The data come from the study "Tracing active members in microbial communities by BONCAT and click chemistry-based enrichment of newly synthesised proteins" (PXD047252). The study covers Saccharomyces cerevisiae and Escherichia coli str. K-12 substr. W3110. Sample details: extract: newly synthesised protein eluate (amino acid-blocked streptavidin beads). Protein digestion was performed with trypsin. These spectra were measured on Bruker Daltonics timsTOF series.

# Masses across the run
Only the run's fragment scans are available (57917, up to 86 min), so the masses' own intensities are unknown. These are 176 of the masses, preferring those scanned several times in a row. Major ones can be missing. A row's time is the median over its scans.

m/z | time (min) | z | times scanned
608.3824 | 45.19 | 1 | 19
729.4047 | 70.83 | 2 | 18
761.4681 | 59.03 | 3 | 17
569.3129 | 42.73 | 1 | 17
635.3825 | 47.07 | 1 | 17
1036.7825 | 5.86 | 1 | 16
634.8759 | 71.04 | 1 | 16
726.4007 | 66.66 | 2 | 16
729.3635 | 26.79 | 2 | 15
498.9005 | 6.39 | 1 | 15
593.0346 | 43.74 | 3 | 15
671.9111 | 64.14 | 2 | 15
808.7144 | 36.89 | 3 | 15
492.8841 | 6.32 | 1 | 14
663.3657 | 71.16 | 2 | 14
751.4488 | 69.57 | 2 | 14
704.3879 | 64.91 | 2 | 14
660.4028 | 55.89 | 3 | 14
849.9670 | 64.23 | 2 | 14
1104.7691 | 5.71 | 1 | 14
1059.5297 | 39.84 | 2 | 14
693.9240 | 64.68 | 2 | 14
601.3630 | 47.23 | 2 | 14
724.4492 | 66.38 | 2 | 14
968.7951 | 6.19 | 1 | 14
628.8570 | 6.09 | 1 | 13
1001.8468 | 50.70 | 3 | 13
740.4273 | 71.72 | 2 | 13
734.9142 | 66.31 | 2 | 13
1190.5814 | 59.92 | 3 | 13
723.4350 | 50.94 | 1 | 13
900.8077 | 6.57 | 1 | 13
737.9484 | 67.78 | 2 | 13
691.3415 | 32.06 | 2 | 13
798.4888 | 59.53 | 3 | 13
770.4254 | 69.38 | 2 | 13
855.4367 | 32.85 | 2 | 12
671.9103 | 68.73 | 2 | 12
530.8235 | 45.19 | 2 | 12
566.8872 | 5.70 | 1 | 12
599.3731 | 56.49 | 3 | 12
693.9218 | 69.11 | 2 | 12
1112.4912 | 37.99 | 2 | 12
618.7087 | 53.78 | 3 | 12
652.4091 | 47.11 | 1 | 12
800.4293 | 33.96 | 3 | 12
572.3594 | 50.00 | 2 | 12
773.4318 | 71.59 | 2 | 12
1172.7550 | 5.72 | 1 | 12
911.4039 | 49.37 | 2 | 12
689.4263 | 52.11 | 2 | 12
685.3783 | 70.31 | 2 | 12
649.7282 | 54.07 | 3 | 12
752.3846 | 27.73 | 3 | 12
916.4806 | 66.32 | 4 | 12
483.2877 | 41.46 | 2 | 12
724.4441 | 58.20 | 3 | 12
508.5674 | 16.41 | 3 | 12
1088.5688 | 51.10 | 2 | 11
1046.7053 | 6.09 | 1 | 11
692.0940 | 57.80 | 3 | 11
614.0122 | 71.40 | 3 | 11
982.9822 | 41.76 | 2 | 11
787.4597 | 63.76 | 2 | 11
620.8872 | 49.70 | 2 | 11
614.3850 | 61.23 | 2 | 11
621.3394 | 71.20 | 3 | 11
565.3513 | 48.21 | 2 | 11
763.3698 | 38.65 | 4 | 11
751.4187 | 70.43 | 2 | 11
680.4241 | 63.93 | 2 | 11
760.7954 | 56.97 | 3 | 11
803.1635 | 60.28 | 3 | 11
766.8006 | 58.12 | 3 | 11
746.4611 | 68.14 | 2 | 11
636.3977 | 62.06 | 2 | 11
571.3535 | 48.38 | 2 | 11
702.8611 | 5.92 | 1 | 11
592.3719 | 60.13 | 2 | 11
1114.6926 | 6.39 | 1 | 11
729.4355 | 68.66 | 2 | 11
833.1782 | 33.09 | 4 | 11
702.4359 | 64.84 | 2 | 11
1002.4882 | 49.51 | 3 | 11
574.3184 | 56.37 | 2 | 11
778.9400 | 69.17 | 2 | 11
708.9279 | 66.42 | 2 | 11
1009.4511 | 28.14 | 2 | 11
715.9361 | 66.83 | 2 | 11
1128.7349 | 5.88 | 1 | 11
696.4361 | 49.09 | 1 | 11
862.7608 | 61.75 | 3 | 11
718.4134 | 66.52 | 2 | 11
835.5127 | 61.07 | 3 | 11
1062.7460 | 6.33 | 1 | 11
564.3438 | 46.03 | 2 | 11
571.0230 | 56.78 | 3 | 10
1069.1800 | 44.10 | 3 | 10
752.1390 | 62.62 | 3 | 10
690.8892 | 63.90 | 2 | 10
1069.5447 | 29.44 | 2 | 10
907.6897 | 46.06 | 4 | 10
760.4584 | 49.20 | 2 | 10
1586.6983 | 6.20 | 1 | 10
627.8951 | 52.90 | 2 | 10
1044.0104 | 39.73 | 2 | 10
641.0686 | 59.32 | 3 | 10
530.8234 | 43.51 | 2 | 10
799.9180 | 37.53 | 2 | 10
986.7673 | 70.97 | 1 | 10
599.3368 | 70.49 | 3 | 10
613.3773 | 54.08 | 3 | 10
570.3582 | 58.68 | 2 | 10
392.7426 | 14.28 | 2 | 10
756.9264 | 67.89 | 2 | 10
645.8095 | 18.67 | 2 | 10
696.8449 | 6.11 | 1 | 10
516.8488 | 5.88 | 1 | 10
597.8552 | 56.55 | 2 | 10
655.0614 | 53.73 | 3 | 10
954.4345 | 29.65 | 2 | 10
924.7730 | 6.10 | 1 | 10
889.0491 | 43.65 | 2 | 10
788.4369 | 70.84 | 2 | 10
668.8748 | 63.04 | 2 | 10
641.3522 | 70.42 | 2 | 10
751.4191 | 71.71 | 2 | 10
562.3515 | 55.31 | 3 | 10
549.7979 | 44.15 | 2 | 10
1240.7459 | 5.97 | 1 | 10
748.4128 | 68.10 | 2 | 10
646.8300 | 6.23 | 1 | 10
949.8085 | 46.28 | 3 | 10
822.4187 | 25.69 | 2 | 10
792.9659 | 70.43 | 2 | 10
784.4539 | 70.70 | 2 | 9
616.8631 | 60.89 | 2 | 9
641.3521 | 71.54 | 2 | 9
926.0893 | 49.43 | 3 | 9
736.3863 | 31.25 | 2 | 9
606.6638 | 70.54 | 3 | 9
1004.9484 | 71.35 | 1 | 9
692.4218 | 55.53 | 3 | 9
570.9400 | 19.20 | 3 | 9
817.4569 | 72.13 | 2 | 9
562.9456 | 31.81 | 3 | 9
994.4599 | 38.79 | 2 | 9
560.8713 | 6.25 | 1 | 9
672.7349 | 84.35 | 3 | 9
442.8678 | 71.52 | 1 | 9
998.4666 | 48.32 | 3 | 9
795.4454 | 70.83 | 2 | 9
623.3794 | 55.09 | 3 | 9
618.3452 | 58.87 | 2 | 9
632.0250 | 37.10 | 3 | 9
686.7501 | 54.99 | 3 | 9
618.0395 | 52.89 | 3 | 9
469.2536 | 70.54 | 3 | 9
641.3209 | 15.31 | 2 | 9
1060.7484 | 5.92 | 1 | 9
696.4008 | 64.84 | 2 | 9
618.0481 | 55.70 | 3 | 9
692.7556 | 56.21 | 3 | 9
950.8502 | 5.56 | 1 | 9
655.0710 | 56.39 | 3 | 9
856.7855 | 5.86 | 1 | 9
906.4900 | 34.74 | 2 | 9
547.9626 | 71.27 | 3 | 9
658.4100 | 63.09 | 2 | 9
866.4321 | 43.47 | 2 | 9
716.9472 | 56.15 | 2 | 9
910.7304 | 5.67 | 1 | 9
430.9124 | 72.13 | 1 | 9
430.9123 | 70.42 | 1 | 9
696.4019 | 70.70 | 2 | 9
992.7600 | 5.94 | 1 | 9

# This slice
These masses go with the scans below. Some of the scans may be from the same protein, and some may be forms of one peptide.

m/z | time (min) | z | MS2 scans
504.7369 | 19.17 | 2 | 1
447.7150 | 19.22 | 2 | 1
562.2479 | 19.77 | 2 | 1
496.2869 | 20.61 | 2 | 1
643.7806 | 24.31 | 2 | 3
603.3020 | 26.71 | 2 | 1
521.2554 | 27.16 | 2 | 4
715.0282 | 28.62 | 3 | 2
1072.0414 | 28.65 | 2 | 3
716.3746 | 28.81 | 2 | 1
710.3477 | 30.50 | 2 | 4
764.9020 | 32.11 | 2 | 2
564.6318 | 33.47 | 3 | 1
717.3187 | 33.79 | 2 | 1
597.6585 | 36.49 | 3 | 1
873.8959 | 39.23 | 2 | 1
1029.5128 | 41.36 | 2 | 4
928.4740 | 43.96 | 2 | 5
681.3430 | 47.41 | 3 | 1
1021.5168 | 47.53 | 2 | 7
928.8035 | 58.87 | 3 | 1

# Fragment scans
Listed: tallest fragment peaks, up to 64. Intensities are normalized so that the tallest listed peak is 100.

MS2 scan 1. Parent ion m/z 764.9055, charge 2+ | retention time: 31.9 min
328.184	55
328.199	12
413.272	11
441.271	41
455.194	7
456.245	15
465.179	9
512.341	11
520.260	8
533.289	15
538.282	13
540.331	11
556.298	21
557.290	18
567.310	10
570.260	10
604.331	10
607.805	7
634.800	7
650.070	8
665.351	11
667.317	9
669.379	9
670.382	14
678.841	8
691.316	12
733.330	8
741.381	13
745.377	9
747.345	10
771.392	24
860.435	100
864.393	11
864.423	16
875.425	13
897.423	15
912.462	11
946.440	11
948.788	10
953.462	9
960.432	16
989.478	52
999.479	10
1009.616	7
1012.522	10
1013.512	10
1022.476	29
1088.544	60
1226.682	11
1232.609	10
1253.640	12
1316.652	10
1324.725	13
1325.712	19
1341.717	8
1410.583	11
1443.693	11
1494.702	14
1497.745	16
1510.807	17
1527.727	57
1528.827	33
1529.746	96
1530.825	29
Potential peptides:
1. LVDIVEPTEKTVDA - 0.99
From: Small ribosomal subunit protein uS10 (rpsJ, P0A7R7)
Fragment matches:
533.289 y5+
860.435 y8+
989.478 y9+
1088.544 y10+
1316.652 y12+
328.184 b3+
441.271 b4+
540.331 b5+
669.379 b6+
1324.725 b12+
745.377 y7-H2O+
604.331 b11-H2O++
413.272 a4+
512.341 a5+
456.245 internal-PTEK
557.290 internal-PTEKT

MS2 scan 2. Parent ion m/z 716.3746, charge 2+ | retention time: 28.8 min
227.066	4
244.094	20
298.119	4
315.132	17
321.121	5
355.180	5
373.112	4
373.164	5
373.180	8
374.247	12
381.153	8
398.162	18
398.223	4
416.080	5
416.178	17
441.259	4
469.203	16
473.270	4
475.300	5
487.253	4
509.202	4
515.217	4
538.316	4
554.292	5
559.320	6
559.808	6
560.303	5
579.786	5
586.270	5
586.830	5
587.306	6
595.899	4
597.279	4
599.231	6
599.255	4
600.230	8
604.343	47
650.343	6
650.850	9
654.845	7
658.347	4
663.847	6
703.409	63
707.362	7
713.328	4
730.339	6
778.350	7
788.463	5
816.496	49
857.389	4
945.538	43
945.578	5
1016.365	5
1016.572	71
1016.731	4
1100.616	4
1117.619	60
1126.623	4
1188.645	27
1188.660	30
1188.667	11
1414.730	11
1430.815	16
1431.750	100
Potential peptides:
1. DQATAEIVETAKR - 0.99
From: Small ribosomal subunit protein uS10 (rpsJ, P0A7R7)
Fragment matches:
374.247 y3+
475.300 y4+
604.343 y5+
703.409 y6+
816.496 y7+
945.538 y8+
473.270 y8++
1016.572 y9+
1117.619 y10+
559.320 y10++
1188.660 y11+
244.094 b2+
315.132 b3+
416.178 b4+
587.306 y5-NH3+
1100.616 y10-NH3+
650.343 y12-NH3++
227.066 b2-NH3+
398.162 b4-H2O+
469.203 b5-H2O+
599.231 b6-NH3+
707.362 p-H2O++
1431.750 p+
650.850 y12-NH3++ isotope

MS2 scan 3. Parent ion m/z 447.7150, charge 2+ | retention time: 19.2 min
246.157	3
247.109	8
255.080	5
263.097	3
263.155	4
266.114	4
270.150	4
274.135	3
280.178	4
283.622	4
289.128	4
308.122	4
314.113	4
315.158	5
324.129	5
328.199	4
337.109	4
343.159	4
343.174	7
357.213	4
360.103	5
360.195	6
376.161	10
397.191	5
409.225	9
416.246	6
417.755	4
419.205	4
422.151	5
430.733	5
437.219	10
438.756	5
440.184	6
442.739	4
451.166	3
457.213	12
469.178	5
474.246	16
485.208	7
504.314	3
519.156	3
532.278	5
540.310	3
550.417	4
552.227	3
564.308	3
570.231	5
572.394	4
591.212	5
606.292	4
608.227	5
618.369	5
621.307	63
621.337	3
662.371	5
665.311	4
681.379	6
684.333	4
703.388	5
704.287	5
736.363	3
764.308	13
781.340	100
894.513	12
Potential peptides:
1. IC[Carbamidomethyl]FNNAR - 0.99
From: Uronate isomerase (uxaC, P0A8G3)
Fragment matches:
246.157 y2+
360.195 y3+
474.246 y4+
621.307 y5+
781.340 y6+
343.174 y3-NH3+
457.213 y4-NH3+
764.308 y6-NH3+
376.161 internal-FNN
422.151 internal-C[Carbamidomethyl]FN

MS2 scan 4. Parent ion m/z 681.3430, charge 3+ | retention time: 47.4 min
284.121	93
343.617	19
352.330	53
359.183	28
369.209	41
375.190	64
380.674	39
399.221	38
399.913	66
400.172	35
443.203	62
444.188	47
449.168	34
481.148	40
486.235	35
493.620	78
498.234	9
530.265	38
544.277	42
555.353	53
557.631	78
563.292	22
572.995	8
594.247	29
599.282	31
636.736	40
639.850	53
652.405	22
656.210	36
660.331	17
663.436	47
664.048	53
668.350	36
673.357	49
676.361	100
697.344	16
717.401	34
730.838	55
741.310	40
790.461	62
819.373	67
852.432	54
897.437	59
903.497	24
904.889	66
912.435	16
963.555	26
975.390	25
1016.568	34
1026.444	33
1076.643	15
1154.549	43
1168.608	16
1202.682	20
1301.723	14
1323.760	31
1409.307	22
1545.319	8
Potential peptides:
1. WVEAGEAPADINLLGEMVK - 0.90
From: Uronate isomerase (uxaC, P0A8G3)
Fragment matches:
563.292 y5+
676.361 y6+
903.497 y8+
1016.568 y9+
486.235 b4+
1026.444 b10+

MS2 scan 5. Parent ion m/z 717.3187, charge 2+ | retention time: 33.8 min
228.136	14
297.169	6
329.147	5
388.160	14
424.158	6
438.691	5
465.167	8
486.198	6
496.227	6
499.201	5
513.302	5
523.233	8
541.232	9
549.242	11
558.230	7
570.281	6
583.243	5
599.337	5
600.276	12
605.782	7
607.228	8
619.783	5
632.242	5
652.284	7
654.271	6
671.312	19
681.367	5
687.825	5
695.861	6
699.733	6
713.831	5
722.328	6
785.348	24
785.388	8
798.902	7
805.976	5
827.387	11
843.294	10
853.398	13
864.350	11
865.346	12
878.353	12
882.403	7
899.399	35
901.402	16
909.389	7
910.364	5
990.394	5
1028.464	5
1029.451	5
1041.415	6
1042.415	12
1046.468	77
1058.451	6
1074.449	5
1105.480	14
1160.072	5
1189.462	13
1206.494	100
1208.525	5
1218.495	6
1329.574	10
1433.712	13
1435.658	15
Potential peptides:
1. NIC[Carbamidomethyl]FNNARDYF - 0.99
From: Uronate isomerase (uxaC, P0A8G3)
Fragment matches:
329.147 y2+
600.276 y4+
671.312 y5+
785.348 y6+
899.399 y7+
1046.468 y8+
1206.494 y9+
228.136 b2+
388.160 b3+
1105.480 b9+
583.243 y4-NH3+
1028.464 y8-H2O+
1029.451 y8-NH3+
1189.462 y9-NH3+
632.242 b5-NH3+

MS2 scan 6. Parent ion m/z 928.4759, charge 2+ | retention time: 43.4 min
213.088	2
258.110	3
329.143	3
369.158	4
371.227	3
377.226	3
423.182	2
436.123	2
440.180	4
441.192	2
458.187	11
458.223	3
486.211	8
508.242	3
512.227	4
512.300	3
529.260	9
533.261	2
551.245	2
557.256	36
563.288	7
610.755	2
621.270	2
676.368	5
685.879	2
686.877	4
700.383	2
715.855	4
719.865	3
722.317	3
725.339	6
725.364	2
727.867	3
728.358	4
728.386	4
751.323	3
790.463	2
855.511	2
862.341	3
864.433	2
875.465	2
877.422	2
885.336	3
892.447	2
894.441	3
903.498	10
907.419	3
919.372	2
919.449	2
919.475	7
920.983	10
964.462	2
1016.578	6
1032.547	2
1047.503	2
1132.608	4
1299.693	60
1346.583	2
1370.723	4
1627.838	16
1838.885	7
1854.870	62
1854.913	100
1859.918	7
Relative to scan 4, this peptide measures about 186.07 Da lighter. Shared peaks include scan 4's y5+, y6+, y8+ and y9+.
Potential peptides:
1. VEAGEAPADINLLGEMVK - 0.99
From: Uronate isomerase (uxaC, P0A8G3)
Fragment matches:
377.226 y3+
563.288 y5+
676.368 y6+
903.498 y8+
1016.578 y9+
1299.693 y12+
1370.723 y13+
685.879 y13++
1627.838 y16+
486.211 b5+
557.256 b6+
725.339 b8+
458.223 a5+
529.260 a6+
919.475 p-H2O++
258.110 internal-EAG
329.143 internal-AGEA

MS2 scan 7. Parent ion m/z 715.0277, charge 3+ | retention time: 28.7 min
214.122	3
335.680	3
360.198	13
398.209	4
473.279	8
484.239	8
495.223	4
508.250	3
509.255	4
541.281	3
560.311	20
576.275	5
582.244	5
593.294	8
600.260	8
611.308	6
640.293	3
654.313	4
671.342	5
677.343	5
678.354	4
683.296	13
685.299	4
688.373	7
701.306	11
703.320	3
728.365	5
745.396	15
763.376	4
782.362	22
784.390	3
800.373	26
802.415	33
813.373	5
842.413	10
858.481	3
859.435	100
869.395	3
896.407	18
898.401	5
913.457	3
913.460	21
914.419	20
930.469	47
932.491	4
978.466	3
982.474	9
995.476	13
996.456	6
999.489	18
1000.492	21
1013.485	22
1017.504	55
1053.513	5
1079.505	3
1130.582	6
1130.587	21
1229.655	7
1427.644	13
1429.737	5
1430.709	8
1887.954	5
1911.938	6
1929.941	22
Potential peptides:
1. VNPGGSVSDTVISAGGGQSLQGR - 0.99
From: Antigen 43 (flu, P39180)
Fragment matches:
360.198 y3+
473.279 y4+
560.311 y5+
688.373 y6+
745.396 y7+
802.415 y8+
859.435 y9+
930.469 y10+
1017.504 y11+
509.255 y11++
1130.587 y12+
1229.655 y13+
1929.941 y21+
214.122 b2+
611.308 b7+
813.373 b9+
914.419 b10+
1013.485 b11+
1911.938 b21+
671.342 y6-NH3+
335.680 y6-H2O++
728.365 y7-NH3+
842.413 y9-NH3+
913.457 y10-NH3+
999.489 y11-H2O+
1000.492 y11-NH3+
495.223 b6-NH3+
593.294 b7-H2O+
896.407 b10-H2O+
995.476 b11-H2O+
996.456 b11-NH3+

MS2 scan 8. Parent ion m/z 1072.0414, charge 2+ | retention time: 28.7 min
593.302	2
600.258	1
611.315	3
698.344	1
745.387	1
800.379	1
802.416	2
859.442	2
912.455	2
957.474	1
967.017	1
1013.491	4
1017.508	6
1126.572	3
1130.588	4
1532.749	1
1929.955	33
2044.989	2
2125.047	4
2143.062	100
The same neutral mass as scan 7, in a different charge state and at about the same time. Recurring here: that scan's b7+, b11+, y7+, y8+, y9+, y11+, y12+ and y21+.
Potential peptides:
1. VNPGGSVSDTVISAGGGQSLQGR - 0.90
From: Antigen 43 (flu, P39180)
Fragment matches:
745.387 y7+
802.416 y8+
859.442 y9+
1017.508 y11+
1130.588 y12+
1532.749 y16+
1929.955 y21+
611.315 b7+
698.344 b8+
1013.491 b11+
1126.572 b12+
912.455 y10-H2O+
593.302 b7-H2O+
2143.062 p+

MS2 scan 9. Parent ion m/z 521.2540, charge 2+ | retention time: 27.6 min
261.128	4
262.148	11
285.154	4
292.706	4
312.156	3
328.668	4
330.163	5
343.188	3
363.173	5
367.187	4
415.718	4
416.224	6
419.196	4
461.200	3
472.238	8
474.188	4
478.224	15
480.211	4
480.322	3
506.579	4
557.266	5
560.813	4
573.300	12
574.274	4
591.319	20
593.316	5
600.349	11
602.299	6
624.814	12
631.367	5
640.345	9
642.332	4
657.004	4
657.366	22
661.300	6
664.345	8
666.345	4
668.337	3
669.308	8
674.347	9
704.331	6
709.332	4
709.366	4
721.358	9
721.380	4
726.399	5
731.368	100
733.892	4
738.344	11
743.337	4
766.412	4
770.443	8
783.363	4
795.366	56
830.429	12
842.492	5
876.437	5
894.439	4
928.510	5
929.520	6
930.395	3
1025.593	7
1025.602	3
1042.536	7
Potential peptides:
1. FVGM[Oxidation]LTDSR - 0.99
From: Uronate isomerase (uxaC, P0A8G3)
Fragment matches:
262.148 y2+
478.224 y4+
591.319 y5+
738.344 y6+
795.366 y7+
894.439 y8+
461.200 y4-NH3+
573.300 y5-H2O+
574.274 y5-NH3+
674.347 y6-CH4SO+
731.368 y7-CH4SO+
876.437 y8-H2O+
312.156 internal-LTD-H2O
330.163 internal-LTD
419.196 internal-GM[Oxidation]LT

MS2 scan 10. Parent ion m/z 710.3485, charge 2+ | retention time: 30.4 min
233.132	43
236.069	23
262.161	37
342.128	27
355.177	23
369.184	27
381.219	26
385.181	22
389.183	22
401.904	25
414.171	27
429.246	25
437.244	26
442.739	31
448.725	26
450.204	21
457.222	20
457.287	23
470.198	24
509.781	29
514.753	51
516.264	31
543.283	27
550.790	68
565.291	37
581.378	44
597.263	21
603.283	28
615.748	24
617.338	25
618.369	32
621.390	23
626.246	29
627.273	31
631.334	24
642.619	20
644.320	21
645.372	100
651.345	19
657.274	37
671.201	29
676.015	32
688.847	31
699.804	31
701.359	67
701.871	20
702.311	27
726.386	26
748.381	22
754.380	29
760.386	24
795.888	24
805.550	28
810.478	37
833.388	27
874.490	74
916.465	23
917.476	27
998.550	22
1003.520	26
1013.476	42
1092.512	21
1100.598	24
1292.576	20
Potential peptides:
1. FGDPETQPIM[Oxidation]LR - 0.90
From: Phosphoribosylamine--glycine ligase (purD, P15640)
Fragment matches:
645.372 y5+
1003.520 y8+
550.790 y9++
581.378 y5-CH4SO+
810.478 y7-CH4SO+

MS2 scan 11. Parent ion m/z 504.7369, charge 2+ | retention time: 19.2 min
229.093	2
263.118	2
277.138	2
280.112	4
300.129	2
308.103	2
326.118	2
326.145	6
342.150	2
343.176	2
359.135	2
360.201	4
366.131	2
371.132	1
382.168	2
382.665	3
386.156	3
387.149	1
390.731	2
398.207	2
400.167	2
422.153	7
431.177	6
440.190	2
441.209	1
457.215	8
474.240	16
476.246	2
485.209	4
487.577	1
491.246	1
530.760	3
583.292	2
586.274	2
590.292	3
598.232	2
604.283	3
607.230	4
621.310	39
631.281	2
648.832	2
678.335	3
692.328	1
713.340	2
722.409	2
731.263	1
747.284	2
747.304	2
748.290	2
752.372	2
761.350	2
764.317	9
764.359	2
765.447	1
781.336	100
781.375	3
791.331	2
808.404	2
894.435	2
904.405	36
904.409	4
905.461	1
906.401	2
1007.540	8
Relative to scan 3, this peptide measures about 114.04 Da heavier. Shared peaks include scan 3's y3+, y4+, y5+ and y6+.
Potential peptides:
1. NIC[Carbamidomethyl]FNNAR - 0.99
From: Uronate isomerase (uxaC, P0A8G3)
Fragment matches:
360.201 y3+
474.240 y4+
621.310 y5+
781.336 y6+
894.435 y7+
343.176 y3-NH3+
457.215 y4-NH3+
604.283 y5-NH3+
764.317 y6-NH3+
382.665 y6-NH3++
371.132 b3-NH3+
229.093 internal-NN
300.129 internal-NNA

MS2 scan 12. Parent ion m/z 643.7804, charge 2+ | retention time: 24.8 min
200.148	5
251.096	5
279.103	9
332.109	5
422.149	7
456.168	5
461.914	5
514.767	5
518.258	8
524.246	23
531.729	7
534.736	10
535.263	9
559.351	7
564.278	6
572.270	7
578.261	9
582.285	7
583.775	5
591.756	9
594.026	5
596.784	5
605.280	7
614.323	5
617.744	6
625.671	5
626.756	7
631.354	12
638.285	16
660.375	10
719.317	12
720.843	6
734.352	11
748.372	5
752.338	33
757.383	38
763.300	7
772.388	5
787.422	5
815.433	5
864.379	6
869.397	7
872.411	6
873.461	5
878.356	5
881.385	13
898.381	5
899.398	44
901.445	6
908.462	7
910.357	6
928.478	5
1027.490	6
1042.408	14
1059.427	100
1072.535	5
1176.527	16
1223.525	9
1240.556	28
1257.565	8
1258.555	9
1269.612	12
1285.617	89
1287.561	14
Relative to scan 5, the neutral mass is about 147.08 Da lighter. Moved by the same mass: that scan's y5+ to 524.246 (y4+ here), y6+ to 638.285 (y5+ here), y7+ to 752.338 (y6+ here), y8+ to 899.398 (y7+ here), y9+ to 1059.427 (y8+ here).
Potential peptides:
1. NIC[Carbamidomethyl]FNNARDY - 0.99
From: Uronate isomerase (uxaC, P0A8G3)
Fragment matches:
524.246 y4+
638.285 y5+
752.338 y6+
899.398 y7+
1059.427 y8+
881.385 y7-H2O+
1042.408 y8-NH3+
422.149 internal-C[Carbamidomethyl]FN

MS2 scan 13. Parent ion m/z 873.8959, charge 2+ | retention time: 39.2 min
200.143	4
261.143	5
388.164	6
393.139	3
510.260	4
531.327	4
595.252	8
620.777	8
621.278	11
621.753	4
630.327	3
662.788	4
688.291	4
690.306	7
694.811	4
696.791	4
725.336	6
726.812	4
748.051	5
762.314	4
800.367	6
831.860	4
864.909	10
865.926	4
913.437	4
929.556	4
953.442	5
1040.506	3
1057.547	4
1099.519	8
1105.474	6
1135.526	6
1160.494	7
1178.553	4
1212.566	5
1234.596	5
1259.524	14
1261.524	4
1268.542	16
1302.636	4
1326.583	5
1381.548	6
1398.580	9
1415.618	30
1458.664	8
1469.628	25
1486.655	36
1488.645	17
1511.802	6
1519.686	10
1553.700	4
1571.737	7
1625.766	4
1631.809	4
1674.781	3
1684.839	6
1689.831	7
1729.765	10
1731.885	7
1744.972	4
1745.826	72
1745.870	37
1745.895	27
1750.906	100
Compared with scan 5, this peptide measures about 313.15 Da heavier. Shared peaks include that scan's b3+ and b9+. Moved by the same mass: scan 5's y4+ to 913.437 (y7+ here), y7+ to 1212.566 (y10+ here).
Potential peptides:
1. NIC[Carbamidomethyl]FNNARDYFAIE - 0.99
From: Uronate isomerase (uxaC, P0A8G3)
Fragment matches:
261.143 y2+
913.437 y7+
1212.566 y10+
1519.686 y12+
388.164 b3+
1105.474 b9+
1268.542 b10+
1415.618 b11+
1486.655 b12+
800.367 b13++
1398.580 b11-NH3+
1469.628 b12-NH3+
200.143 a2+
864.909 p-H2O++

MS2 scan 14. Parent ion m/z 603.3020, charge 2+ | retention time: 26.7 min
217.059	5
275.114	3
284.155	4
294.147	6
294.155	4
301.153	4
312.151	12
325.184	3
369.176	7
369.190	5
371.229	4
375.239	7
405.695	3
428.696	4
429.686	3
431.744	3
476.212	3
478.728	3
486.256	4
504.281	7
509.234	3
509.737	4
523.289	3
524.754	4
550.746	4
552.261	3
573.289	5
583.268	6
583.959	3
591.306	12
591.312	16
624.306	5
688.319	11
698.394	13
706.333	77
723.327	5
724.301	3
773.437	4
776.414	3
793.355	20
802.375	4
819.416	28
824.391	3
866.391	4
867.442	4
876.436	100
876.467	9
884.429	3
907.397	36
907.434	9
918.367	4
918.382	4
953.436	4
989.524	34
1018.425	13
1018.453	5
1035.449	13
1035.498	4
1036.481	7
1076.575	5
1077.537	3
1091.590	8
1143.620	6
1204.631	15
Potential peptides:
1. ESLGLDSESIR - 0.99
From: Dipeptidyl carboxypeptidase (dcp, P24171)
Fragment matches:
375.239 y3+
504.281 y4+
591.312 y5+
706.333 y6+
819.416 y7+
876.436 y8+
989.524 y9+
1076.575 y10+
573.289 y5-H2O+
688.319 y6-H2O+
486.256 y9-H2O++
312.151 b3-H2O+
369.176 b4-H2O+
371.229 internal-SLGL

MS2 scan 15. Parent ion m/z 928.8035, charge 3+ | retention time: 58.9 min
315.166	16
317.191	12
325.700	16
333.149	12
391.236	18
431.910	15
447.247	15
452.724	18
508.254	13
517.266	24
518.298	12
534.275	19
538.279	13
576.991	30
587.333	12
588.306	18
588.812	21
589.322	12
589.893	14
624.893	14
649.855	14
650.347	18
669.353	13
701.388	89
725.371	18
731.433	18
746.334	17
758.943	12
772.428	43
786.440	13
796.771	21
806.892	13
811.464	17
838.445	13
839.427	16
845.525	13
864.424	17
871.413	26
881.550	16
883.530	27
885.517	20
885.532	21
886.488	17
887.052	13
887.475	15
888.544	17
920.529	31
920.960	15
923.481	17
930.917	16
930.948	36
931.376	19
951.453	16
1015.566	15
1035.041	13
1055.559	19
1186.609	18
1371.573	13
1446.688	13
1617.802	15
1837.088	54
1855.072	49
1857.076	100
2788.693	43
Potential peptides:
1. SGGLVVNDIAQLAGMSEQEIALAAEAAR - 0.90
From: Dipeptidyl carboxypeptidase (dcp, P24171)
Fragment matches:
317.191 y3+
517.266 y5+
588.306 y6+
701.388 y7+
772.428 y8+
885.517 y9+
1617.802 y16+
315.166 b4+
920.960 y18-H2O++
838.445 b9-NH3+

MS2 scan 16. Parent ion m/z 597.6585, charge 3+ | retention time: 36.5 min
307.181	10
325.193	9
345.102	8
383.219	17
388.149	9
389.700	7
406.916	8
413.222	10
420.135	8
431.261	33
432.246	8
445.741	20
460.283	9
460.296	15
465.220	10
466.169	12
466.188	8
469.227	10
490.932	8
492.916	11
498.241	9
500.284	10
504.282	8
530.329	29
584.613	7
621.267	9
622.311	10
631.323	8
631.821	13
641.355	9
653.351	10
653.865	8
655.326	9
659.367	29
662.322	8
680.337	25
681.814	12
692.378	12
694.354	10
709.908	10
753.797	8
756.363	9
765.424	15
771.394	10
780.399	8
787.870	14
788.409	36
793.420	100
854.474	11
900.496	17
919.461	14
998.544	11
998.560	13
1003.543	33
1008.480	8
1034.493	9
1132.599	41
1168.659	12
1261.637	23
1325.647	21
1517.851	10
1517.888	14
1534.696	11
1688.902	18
Potential peptides:
1. TGDVIHGLPLEEVAGGKV - 0.99
From: Phosphoribosylamine--glycine ligase (purD, P15640)
Fragment matches:
431.261 y5+
530.329 y6+
659.367 y7+
788.409 y8+
998.544 y10+
1168.659 y12+
653.351 y13++
709.908 y14++
1517.851 y15+
680.337 b7+
793.420 b8+
445.741 b9++
1003.543 b10+
1132.599 b11+
1261.637 b12+
631.323 b12++
641.355 y7-H2O+
771.394 y8-NH3+
662.322 b7-H2O+
622.311 b12-H2O++
765.424 a8+
469.227 internal-PLEE
631.821 b12++ isotope

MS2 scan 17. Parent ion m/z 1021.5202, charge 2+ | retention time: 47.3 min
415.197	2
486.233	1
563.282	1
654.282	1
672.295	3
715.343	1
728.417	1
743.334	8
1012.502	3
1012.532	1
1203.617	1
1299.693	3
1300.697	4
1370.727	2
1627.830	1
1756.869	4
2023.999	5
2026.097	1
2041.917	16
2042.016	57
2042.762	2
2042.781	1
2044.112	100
Compared with scan 6, the neutral mass is about 186.09 Da heavier. Recurring here: scan 6's y5+, y12+, y13+ and y16+. Shifted by that mass: scan 6's b5+ to 672.295 (b6+ here), b6+ to 743.334 (b7+ here).
Potential peptides:
1. WVEAGEAPADINLLGEMVK - 0.90
From: Uronate isomerase (uxaC, P0A8G3)
Fragment matches:
563.282 y5+
1299.693 y12+
1370.727 y13+
1627.830 y16+
1756.869 y17+
415.197 b3+
486.233 b4+
672.295 b6+
743.334 b7+
654.282 b6-H2O+
715.343 a7+
1012.502 p-H2O++
2042.016 p+
1300.697 y12+ isotope

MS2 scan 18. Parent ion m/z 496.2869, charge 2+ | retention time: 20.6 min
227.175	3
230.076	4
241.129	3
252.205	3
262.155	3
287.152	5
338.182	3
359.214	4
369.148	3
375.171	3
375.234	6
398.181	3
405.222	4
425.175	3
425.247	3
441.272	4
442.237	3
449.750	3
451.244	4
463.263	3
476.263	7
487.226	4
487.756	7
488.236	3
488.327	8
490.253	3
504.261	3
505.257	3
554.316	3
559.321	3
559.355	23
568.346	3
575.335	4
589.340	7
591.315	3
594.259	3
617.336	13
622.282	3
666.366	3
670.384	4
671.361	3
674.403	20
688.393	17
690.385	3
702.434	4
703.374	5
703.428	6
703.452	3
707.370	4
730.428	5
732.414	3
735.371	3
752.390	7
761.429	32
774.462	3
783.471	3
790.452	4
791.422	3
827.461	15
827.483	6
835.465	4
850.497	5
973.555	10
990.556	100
Potential peptides:
1. FREAILSR - 0.99
From: Dipeptidyl carboxypeptidase (dcp, P24171)
Fragment matches:
262.155 y2+
375.234 y3+
488.327 y4+
559.355 y5+
688.393 y6+
504.261 b4+
617.336 b5+
730.428 b6+
670.384 y6-H2O+
671.361 y6-NH3+
827.483 y7-NH3+
287.152 b2-NH3+
487.226 b4-NH3+
405.222 a3+
476.263 a4+
702.434 a6+

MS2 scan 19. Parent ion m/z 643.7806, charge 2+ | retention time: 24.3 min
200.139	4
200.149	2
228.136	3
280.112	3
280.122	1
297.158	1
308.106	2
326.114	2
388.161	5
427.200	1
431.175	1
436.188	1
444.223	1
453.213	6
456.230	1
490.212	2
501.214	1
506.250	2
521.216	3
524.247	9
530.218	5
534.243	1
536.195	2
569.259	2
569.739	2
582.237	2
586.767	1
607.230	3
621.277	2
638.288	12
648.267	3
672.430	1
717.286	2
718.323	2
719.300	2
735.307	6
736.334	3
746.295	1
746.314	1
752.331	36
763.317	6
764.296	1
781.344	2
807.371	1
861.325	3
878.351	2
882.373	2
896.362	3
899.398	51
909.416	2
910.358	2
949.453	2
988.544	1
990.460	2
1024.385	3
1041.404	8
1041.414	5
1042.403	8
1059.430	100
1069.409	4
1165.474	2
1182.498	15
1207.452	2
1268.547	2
Same precursor as scan 12. Shared peaks include that scan's y4+, y5+, y6+, y7+ and y8+.
Potential peptides:
1. NIC[Carbamidomethyl]FNNARDY - 0.99
From: Uronate isomerase (uxaC, P0A8G3)
Fragment matches:
453.213 y3+
524.247 y4+
638.288 y5+
752.331 y6+
899.398 y7+
1059.430 y8+
530.218 y8++
586.767 y9++
228.136 b2+
388.161 b3+
763.317 b6+
990.460 b8+
436.188 y3-NH3+
735.307 y6-NH3+
882.373 y7-NH3+
1041.414 y8-H2O+
1042.403 y8-NH3+
521.216 y8-H2O++
746.295 b6-NH3+
200.139 a2+
280.112 internal-C[Carbamidomethyl]F-CO
308.106 internal-C[Carbamidomethyl]F
456.230 internal-NNAR
536.195 internal-C[Carbamidomethyl]FNN

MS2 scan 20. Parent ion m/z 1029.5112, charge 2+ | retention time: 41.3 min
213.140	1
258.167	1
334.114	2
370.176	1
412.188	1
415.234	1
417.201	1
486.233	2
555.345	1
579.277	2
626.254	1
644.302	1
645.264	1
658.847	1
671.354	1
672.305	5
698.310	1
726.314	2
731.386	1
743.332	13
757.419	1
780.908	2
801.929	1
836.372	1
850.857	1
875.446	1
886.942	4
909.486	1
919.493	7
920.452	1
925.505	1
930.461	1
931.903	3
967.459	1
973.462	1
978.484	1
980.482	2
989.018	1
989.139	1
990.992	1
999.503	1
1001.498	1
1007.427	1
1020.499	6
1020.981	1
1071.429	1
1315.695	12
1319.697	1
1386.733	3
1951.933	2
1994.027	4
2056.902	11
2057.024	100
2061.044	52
Compared with scan 17, this peptide measures about 15.98 Da heavier. The peaks in common include that scan's b4+, b6+ and b7+. Moved by the same mass: scan 17's y5+ to 579.277, y12+ to 1315.695, y13+ to 1386.733.
Potential peptides:
1. WVEAGEAPADINLLGEM[Oxidation]VK - 0.90
From: Uronate isomerase (uxaC, P0A8G3)
Fragment matches:
579.277 y5+
919.493 y8+
1315.695 y12+
1386.733 y13+
886.942 y17++
486.233 b4+
672.305 b6+
743.332 b7+
644.302 a6+
1020.499 p-H2O++

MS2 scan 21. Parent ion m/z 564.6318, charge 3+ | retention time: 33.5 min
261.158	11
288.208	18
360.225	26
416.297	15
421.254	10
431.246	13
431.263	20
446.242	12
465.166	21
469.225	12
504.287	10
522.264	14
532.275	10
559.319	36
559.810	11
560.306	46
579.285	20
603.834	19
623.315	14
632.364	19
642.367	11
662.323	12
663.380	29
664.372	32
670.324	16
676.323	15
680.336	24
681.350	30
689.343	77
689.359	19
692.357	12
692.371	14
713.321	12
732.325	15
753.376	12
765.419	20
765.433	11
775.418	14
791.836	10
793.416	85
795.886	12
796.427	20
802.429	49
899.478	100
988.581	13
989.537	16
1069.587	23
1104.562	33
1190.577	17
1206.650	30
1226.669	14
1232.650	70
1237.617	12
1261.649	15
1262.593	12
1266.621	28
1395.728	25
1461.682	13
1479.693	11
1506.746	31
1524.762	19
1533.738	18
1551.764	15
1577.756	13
Relative to scan 16, this peptide measures about 99.08 Da lighter. Recurring here: that scan's b7+, b8+ and b12+. Moved by the same mass: scan 16's y8+ to 689.343 (y7+ here), y10+ to 899.478 (y9+ here), y12+ to 1069.587 (y11+ here).
Potential peptides:
1. TGDVIHGLPLEEVAGGK - 0.99
From: Phosphoribosylamine--glycine ligase (purD, P15640)
Fragment matches:
261.158 y3+
431.263 y5+
560.306 y6+
689.343 y7+
802.429 y8+
899.478 y9+
1069.587 y11+
1206.650 y12+
603.834 y12++
623.315 b6+
680.336 b7+
793.416 b8+
1261.649 b12+
662.323 b7-H2O+
775.418 b8-H2O+
421.254 internal-IHGL

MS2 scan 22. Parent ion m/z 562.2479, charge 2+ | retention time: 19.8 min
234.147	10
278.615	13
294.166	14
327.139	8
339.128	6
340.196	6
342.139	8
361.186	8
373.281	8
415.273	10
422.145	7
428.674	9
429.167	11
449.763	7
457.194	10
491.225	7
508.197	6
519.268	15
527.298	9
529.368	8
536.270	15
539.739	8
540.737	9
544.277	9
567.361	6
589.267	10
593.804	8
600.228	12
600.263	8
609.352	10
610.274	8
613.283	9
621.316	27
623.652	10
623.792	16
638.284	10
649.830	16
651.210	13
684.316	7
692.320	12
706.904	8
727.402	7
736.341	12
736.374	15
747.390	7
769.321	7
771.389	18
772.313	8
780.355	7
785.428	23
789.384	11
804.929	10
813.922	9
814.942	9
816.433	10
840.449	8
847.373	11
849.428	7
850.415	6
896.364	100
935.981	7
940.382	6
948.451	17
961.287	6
Against scan 11, the neutral mass is about 115.02 Da heavier. Moved by the same mass: scan 11's y4+ to 589.267 (y5+ here), y5+ to 736.341 (y6+ here), y6+ to 896.364 (y7+ here).
Potential peptides:
1. NIC[Carbamidomethyl]FNNARD - 0.98
From: Uronate isomerase (uxaC, P0A8G3)
Fragment matches:
361.186 y3+
589.267 y5+
736.341 y6+
896.364 y7+

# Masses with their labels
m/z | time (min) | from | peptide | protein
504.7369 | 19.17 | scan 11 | NIC[Carbamidomethyl]FNNAR | uxaC
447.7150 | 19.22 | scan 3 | IC[Carbamidomethyl]FNNAR | uxaC
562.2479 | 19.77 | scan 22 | NIC[Carbamidomethyl]FNNARD | uxaC
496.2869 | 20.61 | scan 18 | FREAILSR | dcp
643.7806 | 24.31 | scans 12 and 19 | NIC[Carbamidomethyl]FNNARDY | uxaC
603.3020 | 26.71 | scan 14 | ESLGLDSESIR | dcp
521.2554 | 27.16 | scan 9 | FVGM[Oxidation]LTDSR | uxaC
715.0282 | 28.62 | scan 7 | VNPGGSVSDTVISAGGGQSLQGR | flu
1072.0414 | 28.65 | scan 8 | VNPGGSVSDTVISAGGGQSLQGR | flu
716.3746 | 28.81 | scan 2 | DQATAEIVETAKR | rpsJ
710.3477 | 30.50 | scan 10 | FGDPETQPIM[Oxidation]LR | purD
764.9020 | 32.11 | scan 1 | LVDIVEPTEKTVDA | rpsJ
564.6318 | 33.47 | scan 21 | TGDVIHGLPLEEVAGGK | purD
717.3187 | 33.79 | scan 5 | NIC[Carbamidomethyl]FNNARDYF | uxaC
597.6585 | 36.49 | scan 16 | TGDVIHGLPLEEVAGGKV | purD
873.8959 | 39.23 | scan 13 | NIC[Carbamidomethyl]FNNARDYFAIE | uxaC
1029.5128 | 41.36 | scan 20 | WVEAGEAPADINLLGEM[Oxidation]VK | uxaC
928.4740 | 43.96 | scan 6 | VEAGEAPADINLLGEMVK | uxaC
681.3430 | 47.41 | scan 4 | WVEAGEAPADINLLGEMVK | uxaC
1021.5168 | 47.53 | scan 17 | WVEAGEAPADINLLGEMVK | uxaC
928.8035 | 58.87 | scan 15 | SGGLVVNDIAQLAGMSEQEIALAAEAAR | dcp

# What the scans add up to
- Scans 1 and 2: 2 peptides of Small ribosomal subunit protein uS10 (rpsJ, P0A7R7). These scans cover residues 19-31 and 73-86 of its 103 residues.
- Scans 3, 4, 5, 6, 9, 11, 12, 13, 17, 19, 20 and 22: 9 peptides of Uronate isomerase (uxaC, P0A8G3). These scans cover residues 406-414 and 436-468 of its 470 residues.
- Scans 10, 16 and 21: 3 peptides of Phosphoribosylamine--glycine ligase (purD, P15640). These scans cover residues 291-302 and 347-364 of its 429 residues.
- Scans 14, 15 and 18: 3 peptides of Dipeptidyl carboxypeptidase (dcp, P24171). These scans cover residues 124-134, 182-209 and 643-650 of its 681 residues.